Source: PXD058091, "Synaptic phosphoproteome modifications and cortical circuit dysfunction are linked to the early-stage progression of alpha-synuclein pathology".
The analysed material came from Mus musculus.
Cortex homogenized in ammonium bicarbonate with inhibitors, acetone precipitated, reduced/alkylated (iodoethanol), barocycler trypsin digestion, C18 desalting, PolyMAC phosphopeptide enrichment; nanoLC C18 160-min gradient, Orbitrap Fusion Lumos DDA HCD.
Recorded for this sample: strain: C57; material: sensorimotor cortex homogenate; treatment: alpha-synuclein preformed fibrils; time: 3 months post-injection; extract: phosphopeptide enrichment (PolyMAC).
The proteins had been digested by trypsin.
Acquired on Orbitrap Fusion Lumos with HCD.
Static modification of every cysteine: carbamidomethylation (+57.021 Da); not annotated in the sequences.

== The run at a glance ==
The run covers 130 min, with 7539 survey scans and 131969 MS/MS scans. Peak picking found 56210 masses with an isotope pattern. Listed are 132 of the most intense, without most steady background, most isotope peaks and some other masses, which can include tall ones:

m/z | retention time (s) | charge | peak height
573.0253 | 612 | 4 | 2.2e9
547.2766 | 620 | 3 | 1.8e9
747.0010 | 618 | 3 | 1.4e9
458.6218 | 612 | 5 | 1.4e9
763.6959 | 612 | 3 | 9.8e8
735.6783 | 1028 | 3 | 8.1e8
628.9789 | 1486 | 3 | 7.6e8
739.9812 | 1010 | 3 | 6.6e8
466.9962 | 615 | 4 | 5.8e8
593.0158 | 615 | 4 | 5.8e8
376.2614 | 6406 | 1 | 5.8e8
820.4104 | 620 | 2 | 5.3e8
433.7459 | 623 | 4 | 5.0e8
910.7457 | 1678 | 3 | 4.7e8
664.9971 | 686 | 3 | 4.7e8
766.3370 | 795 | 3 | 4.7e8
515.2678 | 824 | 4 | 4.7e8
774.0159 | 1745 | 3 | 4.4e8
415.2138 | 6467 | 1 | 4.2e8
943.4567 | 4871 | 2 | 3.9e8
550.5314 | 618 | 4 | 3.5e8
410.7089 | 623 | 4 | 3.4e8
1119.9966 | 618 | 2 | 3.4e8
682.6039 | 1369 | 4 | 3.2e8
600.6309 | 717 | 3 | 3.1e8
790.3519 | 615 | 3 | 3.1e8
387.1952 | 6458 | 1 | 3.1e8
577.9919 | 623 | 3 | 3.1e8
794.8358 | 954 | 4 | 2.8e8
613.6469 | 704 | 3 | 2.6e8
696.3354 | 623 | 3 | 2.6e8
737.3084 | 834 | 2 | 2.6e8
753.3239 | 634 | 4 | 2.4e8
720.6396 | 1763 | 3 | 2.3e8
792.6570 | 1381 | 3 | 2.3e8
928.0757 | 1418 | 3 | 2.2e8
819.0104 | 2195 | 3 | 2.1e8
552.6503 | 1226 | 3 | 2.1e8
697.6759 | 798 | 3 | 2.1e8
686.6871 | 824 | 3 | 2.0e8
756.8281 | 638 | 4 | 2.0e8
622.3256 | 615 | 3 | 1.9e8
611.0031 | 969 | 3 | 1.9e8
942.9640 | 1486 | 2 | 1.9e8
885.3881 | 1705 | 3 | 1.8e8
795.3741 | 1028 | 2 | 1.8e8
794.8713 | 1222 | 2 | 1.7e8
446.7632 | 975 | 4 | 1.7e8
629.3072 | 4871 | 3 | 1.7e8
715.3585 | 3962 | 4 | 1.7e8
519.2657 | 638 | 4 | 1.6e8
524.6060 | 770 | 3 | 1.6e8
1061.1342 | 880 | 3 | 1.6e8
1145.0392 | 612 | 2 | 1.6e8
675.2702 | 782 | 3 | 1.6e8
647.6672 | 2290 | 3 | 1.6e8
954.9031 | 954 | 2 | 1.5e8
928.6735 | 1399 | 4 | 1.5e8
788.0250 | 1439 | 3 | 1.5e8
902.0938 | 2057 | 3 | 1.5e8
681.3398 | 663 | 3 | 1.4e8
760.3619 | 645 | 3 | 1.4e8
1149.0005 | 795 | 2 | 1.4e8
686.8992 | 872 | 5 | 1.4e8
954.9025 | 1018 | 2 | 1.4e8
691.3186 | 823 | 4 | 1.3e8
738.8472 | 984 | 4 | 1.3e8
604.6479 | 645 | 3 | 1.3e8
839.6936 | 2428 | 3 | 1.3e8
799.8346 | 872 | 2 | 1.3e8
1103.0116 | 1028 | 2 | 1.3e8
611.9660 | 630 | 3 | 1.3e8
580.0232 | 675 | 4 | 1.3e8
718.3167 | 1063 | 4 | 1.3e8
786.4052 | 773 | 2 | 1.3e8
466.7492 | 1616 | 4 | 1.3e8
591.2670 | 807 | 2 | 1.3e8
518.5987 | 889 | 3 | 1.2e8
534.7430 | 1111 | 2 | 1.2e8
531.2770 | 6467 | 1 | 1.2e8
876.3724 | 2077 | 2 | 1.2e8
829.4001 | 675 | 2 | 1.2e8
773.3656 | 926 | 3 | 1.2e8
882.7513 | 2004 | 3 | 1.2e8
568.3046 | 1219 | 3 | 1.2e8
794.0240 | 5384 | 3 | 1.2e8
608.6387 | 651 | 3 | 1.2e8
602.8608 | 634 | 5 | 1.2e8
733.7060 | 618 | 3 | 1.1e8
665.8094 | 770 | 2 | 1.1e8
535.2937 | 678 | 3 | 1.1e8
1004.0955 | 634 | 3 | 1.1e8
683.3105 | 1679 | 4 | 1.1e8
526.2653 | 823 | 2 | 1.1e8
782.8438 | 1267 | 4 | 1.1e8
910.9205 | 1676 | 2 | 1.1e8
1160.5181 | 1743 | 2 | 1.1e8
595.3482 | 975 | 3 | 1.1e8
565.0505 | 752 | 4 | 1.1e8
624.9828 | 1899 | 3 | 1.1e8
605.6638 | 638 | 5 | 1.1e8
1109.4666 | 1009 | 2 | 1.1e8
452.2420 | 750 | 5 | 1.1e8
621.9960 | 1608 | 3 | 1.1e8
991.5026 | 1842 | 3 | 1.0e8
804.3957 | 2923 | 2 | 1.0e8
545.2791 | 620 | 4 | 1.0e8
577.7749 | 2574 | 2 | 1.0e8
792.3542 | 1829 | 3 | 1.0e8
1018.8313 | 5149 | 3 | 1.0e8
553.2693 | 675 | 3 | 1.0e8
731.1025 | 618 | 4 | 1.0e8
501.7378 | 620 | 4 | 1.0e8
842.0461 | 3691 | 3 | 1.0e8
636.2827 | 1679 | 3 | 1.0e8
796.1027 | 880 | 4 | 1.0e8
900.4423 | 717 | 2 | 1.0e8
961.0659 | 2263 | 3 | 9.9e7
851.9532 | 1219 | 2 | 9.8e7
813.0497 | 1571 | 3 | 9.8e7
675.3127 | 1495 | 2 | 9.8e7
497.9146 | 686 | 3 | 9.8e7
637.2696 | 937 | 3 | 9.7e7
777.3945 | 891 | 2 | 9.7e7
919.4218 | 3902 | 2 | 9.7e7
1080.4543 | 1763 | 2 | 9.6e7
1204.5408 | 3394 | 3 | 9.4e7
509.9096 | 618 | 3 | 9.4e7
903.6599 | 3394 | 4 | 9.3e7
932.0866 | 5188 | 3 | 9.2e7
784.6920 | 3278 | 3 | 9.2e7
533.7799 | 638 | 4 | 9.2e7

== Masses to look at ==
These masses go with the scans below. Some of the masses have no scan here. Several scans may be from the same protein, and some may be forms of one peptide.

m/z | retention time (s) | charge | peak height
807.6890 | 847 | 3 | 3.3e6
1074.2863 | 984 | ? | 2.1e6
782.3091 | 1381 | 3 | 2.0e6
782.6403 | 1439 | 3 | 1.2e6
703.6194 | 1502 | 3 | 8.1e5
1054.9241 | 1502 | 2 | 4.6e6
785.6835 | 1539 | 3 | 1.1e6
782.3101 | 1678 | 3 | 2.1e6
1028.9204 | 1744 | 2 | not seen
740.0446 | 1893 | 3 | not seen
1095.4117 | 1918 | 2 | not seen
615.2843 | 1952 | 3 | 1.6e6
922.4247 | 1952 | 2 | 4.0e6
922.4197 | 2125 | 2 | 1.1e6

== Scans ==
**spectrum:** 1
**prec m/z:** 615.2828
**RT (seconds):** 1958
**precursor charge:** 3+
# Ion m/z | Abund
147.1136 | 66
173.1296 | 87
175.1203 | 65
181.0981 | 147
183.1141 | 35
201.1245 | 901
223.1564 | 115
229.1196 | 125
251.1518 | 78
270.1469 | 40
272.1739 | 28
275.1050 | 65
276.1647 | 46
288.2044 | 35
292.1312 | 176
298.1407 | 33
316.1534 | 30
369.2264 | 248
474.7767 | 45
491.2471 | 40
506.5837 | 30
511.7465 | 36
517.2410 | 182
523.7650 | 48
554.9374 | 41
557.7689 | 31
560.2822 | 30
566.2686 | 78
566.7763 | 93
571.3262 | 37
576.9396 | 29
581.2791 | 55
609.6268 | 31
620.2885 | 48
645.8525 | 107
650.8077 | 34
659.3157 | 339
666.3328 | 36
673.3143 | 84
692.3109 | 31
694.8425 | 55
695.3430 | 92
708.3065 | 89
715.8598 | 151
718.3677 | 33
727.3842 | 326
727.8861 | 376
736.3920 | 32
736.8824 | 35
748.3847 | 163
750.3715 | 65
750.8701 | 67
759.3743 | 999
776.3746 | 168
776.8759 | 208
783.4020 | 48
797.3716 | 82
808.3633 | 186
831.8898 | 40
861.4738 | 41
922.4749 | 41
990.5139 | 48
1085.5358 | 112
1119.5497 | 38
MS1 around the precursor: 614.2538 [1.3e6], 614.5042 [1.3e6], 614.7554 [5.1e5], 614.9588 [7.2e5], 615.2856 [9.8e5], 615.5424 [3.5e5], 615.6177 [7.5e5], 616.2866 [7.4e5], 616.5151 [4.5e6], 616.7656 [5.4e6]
Possible sequences:
#1 DISIS(ph)EEEIKESQEK (confidence 99%)
Source protein: Protein piccolo (Pclo, Q9QYX7)
Assignments:
y1: 147.1136
y4: 491.2471
y5: 620.2885
y6: 748.3847
y7: 861.4738
y8: 990.5139
y9: 1119.5497
y9++: 560.2822
y11++: 708.3065
y13++: 808.3633
y14+++: 576.9396
b2: 229.1196
b3: 316.1534
y11-H3PO4++: 659.3157
y12-H3PO4++: 715.8598
y13-H3PO4++: 759.3743
b3-H2O: 298.1407
a2: 201.1245

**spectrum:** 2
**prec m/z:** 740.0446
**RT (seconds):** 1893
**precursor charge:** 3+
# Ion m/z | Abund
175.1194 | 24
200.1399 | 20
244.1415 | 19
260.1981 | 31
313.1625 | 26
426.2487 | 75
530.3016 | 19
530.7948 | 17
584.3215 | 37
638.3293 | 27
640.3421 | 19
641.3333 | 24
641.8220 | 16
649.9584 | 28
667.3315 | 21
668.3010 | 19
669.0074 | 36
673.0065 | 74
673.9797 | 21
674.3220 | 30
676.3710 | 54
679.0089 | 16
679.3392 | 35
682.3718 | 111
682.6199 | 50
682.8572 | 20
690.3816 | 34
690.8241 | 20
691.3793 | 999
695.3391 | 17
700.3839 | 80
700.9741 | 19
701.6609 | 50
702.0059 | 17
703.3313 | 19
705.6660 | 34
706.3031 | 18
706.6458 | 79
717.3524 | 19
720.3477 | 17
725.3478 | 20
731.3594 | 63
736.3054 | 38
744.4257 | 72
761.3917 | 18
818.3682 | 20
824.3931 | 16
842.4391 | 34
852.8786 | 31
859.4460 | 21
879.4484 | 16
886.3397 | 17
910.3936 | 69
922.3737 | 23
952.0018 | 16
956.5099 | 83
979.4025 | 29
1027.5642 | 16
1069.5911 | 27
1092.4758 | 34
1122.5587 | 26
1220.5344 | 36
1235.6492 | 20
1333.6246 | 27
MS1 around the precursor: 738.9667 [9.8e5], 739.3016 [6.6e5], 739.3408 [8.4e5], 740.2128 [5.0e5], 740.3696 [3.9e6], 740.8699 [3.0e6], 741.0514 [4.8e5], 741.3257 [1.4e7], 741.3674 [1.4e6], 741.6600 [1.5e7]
Possible sequences:
#1 AASVQPATASKS(ph)PVPSQQASPK with an M+1 precursor (confidence 40%)
#2 something else (confidence 60%)
Source protein: Protein piccolo (Pclo, Q9QYX7), if the peptide is right
Assignments:
y5: 530.3016
y8: 842.4391
y12: 1333.6246
y12++: 667.3315
y6-H2O: 640.3421
y6-NH3: 641.3333
b14-H2O++: 679.3392
b18-H3PO4++: 859.4460

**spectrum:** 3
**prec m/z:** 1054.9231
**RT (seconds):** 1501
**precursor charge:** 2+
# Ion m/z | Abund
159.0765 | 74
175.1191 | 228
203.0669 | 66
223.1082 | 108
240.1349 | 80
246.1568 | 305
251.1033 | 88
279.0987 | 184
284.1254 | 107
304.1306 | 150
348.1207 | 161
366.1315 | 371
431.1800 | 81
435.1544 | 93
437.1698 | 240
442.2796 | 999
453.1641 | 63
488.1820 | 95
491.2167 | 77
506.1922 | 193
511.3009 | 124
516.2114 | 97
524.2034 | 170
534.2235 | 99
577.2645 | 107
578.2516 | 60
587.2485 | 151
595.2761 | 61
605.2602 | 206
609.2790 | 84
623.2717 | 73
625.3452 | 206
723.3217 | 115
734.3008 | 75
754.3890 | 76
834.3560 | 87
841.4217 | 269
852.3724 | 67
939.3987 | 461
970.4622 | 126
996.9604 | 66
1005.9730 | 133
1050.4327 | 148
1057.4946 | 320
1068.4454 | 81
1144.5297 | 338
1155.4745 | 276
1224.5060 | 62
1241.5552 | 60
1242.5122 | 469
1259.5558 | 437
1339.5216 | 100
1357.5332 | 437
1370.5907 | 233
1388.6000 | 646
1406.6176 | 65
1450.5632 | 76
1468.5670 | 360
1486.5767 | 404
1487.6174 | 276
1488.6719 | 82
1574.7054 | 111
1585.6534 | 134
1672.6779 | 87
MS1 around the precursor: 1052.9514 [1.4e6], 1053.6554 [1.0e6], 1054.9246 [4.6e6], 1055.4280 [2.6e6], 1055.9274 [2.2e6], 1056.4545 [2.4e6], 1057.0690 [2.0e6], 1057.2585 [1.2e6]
Possible sequences:
#1 ASYDSVEDSSESENS(ph)PVAR (confidence 99%)
Source protein: Protein piccolo (Pclo, Q9QYX7)
Assignments:
y1: 175.1191
y2: 246.1568
y4: 442.2796
y5: 609.2790
y6: 723.3217
y7: 852.3724
y8: 939.3987
y9: 1068.4454
y10: 1155.4745
y11: 1242.5122
y12: 1357.5332
y13: 1486.5767
y14: 1585.6534
y15: 1672.6779
b2: 159.0765
b4: 437.1698
b5: 524.2034
b6: 623.2717
y5-H3PO4: 511.3009
y6-H3PO4: 625.3452
y7-H3PO4: 754.3890
y7-H2O: 834.3560
y8-H3PO4: 841.4217
y9-H3PO4: 970.4622
y9-H2O: 1050.4327
y10-H3PO4: 1057.4946
y11-H3PO4: 1144.5297
y11-H2O: 1224.5060
y12-H3PO4: 1259.5558
y12-H2O: 1339.5216
y13-H3PO4: 1388.6000
y13-H2O: 1468.5670
y15-H3PO4: 1574.7054
b3-H2O: 304.1306
b5-H2O: 506.1922
b6-H2O: 605.2602
b7-H2O: 734.3008
a6: 595.2761
int(DS): 203.0669
int(SY-CO): 223.1082
int(SY): 251.1033
int(YD): 279.0987
int(SYD-H2O): 348.1207
int(SYD): 366.1315
int(DSVE): 431.1800
int(SYDS): 453.1641

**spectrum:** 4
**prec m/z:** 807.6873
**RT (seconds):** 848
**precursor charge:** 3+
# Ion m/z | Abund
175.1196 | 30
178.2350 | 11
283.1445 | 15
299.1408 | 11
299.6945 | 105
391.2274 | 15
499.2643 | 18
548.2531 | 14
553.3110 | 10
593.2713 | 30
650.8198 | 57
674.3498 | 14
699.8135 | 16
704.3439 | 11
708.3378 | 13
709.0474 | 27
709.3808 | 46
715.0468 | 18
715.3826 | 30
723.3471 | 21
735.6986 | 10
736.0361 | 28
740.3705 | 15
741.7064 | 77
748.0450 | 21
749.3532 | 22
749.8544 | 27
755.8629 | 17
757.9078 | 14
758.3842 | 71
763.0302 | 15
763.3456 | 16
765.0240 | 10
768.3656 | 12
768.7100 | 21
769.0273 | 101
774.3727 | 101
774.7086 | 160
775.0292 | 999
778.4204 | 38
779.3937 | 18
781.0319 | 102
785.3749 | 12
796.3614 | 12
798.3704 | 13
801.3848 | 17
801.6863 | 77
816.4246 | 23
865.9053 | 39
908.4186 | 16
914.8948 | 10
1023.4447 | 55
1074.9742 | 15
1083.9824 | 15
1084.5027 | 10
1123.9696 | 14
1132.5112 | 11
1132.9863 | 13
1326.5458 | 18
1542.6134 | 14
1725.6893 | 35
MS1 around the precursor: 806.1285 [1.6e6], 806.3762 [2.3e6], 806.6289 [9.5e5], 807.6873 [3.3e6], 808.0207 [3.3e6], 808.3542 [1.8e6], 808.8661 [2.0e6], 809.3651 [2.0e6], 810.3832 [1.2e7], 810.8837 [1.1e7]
Possible sequences:
#1 RASYDSVEDSSESENS(ph)PVARR (confidence 85%)
#2 something else (confidence 15%)
Source protein: Protein piccolo (Pclo, Q9QYX7)
Assignments:
y1: 175.1196
y5++: 299.6945
y9++: 548.2531
y12++: 699.8135
y16++: 914.8948
y20++: 1132.9863
b5: 593.2713
b8: 908.4186
b9: 1023.4447
b12: 1326.5458
b14: 1542.6134
b20++: 1123.9696
y7-H3PO4++: 391.2274
y9-H3PO4++: 499.2643
y12-H3PO4++: 650.8198
y13-H3PO4++: 708.3378
y16-H3PO4++: 865.9053
y20-H3PO4++: 1083.9824
b16-H3PO4: 1725.6893
b20-H3PO4++: 1074.9742
precursor-H3PO4+++: 775.0292
precursor-H2O+++: 801.6863

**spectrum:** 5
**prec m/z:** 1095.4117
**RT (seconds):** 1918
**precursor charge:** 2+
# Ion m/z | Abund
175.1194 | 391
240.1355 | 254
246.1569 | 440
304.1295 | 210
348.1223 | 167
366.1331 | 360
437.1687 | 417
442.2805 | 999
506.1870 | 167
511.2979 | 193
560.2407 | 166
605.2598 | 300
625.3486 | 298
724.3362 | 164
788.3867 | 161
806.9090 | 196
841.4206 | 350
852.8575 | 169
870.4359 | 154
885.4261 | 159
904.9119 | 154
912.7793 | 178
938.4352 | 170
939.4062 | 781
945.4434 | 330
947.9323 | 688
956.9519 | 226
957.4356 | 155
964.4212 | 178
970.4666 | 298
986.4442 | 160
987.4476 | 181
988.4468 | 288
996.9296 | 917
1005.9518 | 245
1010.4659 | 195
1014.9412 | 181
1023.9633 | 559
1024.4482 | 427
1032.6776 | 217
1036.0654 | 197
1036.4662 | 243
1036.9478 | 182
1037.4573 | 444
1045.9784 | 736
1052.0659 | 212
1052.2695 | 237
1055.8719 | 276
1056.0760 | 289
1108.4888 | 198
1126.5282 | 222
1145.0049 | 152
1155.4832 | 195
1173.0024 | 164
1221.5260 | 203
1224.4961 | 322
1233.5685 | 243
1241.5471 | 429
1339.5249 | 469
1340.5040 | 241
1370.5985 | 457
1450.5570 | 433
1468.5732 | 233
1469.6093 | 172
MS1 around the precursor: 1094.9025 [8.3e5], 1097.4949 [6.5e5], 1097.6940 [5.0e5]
Possible sequences:
#1 ASYDSVEDS(ph)SESENS(ph)PVAR with an M+1 precursor (confidence 90%)
#2 ASYDSVEDSS(ph)ESENS(ph)PVAR with an M+1 precursor (confidence 5%)
Source protein: Protein piccolo (Pclo, Q9QYX7)
Assignments (first sequence):
y1: 175.1194
y2: 246.1569
y4: 442.2805
y8: 939.4062
y10: 1155.4832
b4: 437.1687
y5-H3PO4: 511.2979
y6-H3PO4: 625.3486
y8-H3PO4: 841.4206
y9-H3PO4: 970.4666
y11-H3PO4: 1224.4961
y12-H3PO4: 1339.5249
y13-H3PO4: 1468.5732
b3-H2O: 304.1295
b5-H2O: 506.1870
b6-H2O: 605.2598
int(SYD-H2O): 348.1223
int(SYD): 366.1331

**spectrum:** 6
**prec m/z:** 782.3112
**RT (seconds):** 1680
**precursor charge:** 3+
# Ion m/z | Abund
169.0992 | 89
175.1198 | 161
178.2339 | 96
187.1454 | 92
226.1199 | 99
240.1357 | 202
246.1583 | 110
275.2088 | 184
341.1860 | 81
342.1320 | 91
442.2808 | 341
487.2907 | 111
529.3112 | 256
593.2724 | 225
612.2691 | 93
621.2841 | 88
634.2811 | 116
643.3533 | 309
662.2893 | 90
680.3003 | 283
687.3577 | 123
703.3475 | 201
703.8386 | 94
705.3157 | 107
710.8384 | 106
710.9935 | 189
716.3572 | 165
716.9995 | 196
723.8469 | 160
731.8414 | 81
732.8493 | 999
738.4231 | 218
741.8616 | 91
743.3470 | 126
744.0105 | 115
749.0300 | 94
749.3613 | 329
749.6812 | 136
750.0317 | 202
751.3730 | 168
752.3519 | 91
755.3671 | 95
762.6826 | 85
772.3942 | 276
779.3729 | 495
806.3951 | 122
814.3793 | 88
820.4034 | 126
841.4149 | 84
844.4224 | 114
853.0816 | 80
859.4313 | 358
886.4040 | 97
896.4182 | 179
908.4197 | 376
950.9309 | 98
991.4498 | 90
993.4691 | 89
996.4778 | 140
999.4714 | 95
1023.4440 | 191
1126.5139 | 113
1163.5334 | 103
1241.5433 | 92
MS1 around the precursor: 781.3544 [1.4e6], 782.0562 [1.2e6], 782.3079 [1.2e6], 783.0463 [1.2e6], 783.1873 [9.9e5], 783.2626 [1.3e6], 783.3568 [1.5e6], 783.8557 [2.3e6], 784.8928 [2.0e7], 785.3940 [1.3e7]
Relative to scan 4, the neutral mass is about 76.13 Da lighter. Shared peaks include scan 4's b5, b8, b9 and y1.
Possible sequences:
#1 RASYDSVEDS(ph)S(ph)ESENSPVAR (confidence 95%)
Source protein: Protein piccolo (Pclo, Q9QYX7)
Assignments:
y1: 175.1198
y2: 246.1583
y4: 442.2808
y5: 529.3112
y6: 643.3533
y7: 772.3942
y8: 859.4313
b5: 593.2724
b6: 680.3003
b7: 779.3729
b8: 908.4197
b9: 1023.4440
y7-NH3: 755.3671
y8-H2O: 841.4149
b6-H2O: 662.2893
a7: 751.3730

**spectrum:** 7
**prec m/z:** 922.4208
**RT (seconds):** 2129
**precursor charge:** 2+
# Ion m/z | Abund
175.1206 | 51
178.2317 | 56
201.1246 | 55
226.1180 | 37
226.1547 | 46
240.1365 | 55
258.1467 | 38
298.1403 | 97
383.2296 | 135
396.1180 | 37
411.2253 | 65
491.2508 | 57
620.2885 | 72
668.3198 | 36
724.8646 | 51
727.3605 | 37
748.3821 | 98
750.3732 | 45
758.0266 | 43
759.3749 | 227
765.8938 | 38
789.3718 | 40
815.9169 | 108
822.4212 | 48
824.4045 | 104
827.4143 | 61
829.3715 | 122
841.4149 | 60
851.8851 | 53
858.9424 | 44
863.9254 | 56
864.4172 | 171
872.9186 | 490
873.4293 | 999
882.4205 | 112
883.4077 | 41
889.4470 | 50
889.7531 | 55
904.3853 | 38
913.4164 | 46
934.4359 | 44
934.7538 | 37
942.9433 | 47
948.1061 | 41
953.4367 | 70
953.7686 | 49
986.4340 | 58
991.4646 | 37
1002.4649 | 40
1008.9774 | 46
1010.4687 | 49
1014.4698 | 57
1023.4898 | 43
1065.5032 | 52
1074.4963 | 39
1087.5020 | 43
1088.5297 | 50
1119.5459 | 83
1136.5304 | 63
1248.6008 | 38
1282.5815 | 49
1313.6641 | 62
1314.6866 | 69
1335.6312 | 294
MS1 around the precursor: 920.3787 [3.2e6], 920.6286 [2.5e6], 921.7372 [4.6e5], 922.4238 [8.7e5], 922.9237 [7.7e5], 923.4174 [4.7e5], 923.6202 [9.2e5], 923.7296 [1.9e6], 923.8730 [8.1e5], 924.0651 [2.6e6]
The same neutral mass as scan 1, at another charge, but 3 min later. A modification may sit on another residue here, which would move the fragments between the two sites. The peaks in common include that scan's y4, y5, y6 and y9.
Possible sequences:
#1 DIS(ph)ISEEEIKESQEK (confidence 99%)
Source protein: Protein piccolo (Pclo, Q9QYX7)
Assignments:
y4: 491.2508
y5: 620.2885
y6: 748.3821
y9: 1119.5459
y10: 1248.6008
y11: 1335.6312
y11++: 668.3198
y12++: 724.8646
b3: 396.1180
y2-H2O: 258.1467
y13-H3PO4++: 759.3749
y14-H3PO4++: 815.9169
b3-H3PO4: 298.1403
b4-H3PO4: 411.2253
a2: 201.1246
precursor-H3PO4++: 873.4293
precursor-H2O++: 913.4164

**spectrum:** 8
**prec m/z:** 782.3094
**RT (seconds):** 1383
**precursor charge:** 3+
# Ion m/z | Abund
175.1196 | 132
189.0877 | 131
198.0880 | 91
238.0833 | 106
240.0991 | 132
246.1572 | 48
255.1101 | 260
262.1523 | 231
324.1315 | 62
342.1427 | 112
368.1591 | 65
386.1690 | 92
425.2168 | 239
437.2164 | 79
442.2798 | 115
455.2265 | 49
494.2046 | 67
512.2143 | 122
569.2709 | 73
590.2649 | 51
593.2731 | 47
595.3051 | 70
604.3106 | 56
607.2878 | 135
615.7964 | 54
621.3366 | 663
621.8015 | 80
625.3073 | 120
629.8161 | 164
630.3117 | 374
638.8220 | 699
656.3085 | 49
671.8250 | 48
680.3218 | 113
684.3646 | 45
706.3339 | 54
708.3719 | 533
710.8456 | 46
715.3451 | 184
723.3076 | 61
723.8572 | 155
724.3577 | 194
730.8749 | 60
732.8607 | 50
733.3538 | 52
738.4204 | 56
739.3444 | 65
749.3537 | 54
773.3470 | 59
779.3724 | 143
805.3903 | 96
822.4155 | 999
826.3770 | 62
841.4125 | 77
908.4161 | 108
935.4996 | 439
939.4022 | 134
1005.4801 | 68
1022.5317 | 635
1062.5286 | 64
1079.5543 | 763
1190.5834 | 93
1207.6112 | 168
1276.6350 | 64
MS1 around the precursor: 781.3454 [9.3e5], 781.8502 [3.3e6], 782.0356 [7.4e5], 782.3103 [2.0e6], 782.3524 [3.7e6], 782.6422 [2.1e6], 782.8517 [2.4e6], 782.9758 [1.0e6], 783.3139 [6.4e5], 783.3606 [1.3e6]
Possible sequences:
#1 RASYDSVEDS(ph)SESENS(ph)PVAR (confidence 35%)
#2 RASYDSVEDSS(ph)ESENS(ph)PVAR (confidence 20%)
#3 RASYDSVEDS(ph)SES(ph)ENSPVAR (confidence 20%)
#4 RASYDSVEDSS(ph)ES(ph)ENSPVAR (confidence 10%)
Source protein: Protein piccolo (Pclo, Q9QYX7)
Assignments (first sequence):
y1: 175.1196
y2: 246.1572
y4: 442.2798
y8: 939.4022
b5: 593.2731
b7: 779.3724
b8: 908.4161
y8-H3PO4: 841.4125

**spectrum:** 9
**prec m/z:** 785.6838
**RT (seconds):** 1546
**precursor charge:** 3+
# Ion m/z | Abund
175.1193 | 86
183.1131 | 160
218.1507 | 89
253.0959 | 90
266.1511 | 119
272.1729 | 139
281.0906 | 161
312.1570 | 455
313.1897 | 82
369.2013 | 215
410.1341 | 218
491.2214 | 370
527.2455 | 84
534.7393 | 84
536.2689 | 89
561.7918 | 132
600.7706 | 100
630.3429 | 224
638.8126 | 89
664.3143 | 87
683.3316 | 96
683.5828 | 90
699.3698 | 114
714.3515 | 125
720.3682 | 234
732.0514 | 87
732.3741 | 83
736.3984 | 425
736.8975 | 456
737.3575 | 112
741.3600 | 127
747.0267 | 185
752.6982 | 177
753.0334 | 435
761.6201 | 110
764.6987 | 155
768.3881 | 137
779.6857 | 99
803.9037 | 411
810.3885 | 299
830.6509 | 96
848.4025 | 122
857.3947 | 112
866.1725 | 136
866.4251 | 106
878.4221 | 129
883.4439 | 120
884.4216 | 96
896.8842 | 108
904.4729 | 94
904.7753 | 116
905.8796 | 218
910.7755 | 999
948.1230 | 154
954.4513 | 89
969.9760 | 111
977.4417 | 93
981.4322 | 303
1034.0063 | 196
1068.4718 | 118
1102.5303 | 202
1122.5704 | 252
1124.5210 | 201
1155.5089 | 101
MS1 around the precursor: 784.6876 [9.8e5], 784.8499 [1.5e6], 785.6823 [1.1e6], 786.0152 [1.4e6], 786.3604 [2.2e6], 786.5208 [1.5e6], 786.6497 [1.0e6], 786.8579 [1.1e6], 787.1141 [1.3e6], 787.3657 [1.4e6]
Possible sequences:
#1 GLKKDSFS(ph)QESSPSS(ph)PSDLAK (confidence 40%)
#2 GLKKDS(ph)FSQESSPSS(ph)PSDLAK (confidence 35%)
#3 something else (confidence 25%)
Source protein: Protein piccolo (Pclo, Q9QYX7), if the peptide is right
Assignments (first sequence):
y2: 218.1507
y6: 630.3429
y9: 981.4322
y9++: 491.2214
y10: 1068.4718
y10++: 534.7393
y11: 1155.5089
b10++: 600.7706
y7-H3PO4: 699.3698
y9-H3PO4: 883.4439
b9-H2O++: 527.2455
b12-H3PO4++: 638.8126
precursor-H3PO4+++: 753.0334
precursor-H2O+++: 779.6857

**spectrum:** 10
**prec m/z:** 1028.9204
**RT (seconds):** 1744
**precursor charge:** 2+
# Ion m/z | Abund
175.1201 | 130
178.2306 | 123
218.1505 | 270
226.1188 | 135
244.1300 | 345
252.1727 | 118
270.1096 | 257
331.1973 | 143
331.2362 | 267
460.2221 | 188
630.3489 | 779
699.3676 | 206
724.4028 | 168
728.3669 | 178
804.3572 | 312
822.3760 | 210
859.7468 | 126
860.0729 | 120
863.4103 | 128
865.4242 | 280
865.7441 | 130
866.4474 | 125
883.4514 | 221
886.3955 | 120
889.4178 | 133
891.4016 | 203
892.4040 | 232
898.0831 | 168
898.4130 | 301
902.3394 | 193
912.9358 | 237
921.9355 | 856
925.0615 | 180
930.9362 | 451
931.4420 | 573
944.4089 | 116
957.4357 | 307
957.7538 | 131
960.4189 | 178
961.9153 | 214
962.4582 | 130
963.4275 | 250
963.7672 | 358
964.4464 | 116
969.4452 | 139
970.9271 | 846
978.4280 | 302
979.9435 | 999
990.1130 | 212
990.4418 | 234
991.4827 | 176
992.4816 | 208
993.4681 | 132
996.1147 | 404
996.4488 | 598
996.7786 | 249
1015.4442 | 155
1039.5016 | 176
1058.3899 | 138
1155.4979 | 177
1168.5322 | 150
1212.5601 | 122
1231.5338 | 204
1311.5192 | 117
Possible sequences:
#1 KDS(ph)FSQESSPSS(ph)PSDLAK (confidence 40%)
#2 KDSFS(ph)QESSPSS(ph)PSDLAK (confidence 40%)
#3 something else (confidence 20%)
Source protein: Protein piccolo (Pclo, Q9QYX7)
Assignments (first sequence):
y2: 218.1505
y3: 331.2362
y6: 630.3489
y11: 1155.4979
b2: 244.1300
b7: 902.3394
y7-H3PO4: 699.3676
y9-H3PO4: 883.4514
y9-H2O: 963.4275
b2-H2O: 226.1188
b4-H3PO4: 460.2221
b7-H3PO4: 804.3572
b9-H3PO4: 978.4280
b9-H2O: 1058.3899

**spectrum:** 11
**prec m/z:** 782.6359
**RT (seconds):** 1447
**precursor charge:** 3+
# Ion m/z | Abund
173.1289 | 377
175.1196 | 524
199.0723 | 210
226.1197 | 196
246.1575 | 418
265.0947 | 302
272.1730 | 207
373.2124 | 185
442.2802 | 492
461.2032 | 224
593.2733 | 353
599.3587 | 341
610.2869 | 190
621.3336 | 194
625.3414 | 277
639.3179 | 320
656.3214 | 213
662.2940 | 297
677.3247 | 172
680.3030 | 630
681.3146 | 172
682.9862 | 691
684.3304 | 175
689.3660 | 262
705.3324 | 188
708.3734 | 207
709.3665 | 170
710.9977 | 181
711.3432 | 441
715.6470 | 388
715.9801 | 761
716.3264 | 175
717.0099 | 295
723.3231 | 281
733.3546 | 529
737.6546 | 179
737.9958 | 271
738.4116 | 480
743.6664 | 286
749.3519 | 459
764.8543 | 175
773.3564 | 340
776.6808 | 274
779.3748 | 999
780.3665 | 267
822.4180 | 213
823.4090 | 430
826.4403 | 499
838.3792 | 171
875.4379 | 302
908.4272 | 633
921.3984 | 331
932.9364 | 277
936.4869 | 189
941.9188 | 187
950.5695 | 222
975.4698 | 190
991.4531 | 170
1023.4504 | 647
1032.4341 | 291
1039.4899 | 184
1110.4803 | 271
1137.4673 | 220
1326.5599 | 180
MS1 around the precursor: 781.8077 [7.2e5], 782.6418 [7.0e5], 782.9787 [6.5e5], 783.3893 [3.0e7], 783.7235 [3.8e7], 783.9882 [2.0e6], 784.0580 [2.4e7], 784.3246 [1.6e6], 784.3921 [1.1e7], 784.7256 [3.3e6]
Possible sequences:
#1 RASYDSVEDSSES(ph)ENS(ph)PVAR with an M+1 precursor (confidence 90%)
Source protein: Protein piccolo (Pclo, Q9QYX7)
Assignments:
y1: 175.1196
y2: 246.1575
y4: 442.2802
y6: 723.3231
b5: 593.2733
b6: 680.3030
b7: 779.3748
b8: 908.4272
b9: 1023.4504
b10: 1110.4803
b12: 1326.5599
y6-H3PO4: 625.3414
y8-H3PO4: 921.3984
y8-H3PO4++: 461.2032
y10-H3PO4: 1137.4673
b6-H2O: 662.2940

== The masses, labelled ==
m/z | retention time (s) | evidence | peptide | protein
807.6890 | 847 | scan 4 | RASYDSVEDSSESENS(ph)PVARR | Pclo
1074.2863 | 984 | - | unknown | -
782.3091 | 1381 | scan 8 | RASYDSVEDS(ph)SESENS(ph)PVAR (site uncertain) | Pclo
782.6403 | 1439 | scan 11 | RASYDSVEDSSES(ph)ENS(ph)PVAR with an M+1 precursor | Pclo
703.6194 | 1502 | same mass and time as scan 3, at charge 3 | ASYDSVEDSSESENS(ph)PVAR | Pclo
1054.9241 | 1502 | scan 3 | ASYDSVEDSSESENS(ph)PVAR | Pclo
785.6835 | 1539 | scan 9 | GLKKDSFS(ph)QESSPSS(ph)PSDLAK (only a guess) | Pclo, if the peptide is right
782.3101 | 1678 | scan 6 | RASYDSVEDS(ph)S(ph)ESENSPVAR | Pclo
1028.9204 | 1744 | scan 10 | KDS(ph)FSQESSPSS(ph)PSDLAK (site uncertain) | Pclo
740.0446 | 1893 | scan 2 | AASVQPATASKS(ph)PVPSQQASPK with an M+1 precursor (only a guess) | Pclo, if the peptide is right
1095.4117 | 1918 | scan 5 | ASYDSVEDS(ph)SESENS(ph)PVAR with an M+1 precursor (site uncertain) | Pclo
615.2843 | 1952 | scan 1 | DISIS(ph)EEEIKESQEK | Pclo
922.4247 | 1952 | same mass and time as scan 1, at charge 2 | DISIS(ph)EEEIKESQEK | Pclo
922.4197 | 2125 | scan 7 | DIS(ph)ISEEEIKESQEK | Pclo

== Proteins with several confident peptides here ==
- Scans 1, 3, 4, 5, 6, 7, 8, 10 and 11: 5 peptides of Protein piccolo (Pclo, Q9QYX7). These scans cover residues 1330-1347, 1396-1410 and 1442-1462 of its 5068 residues. Scans 2 and 9 may belong here too.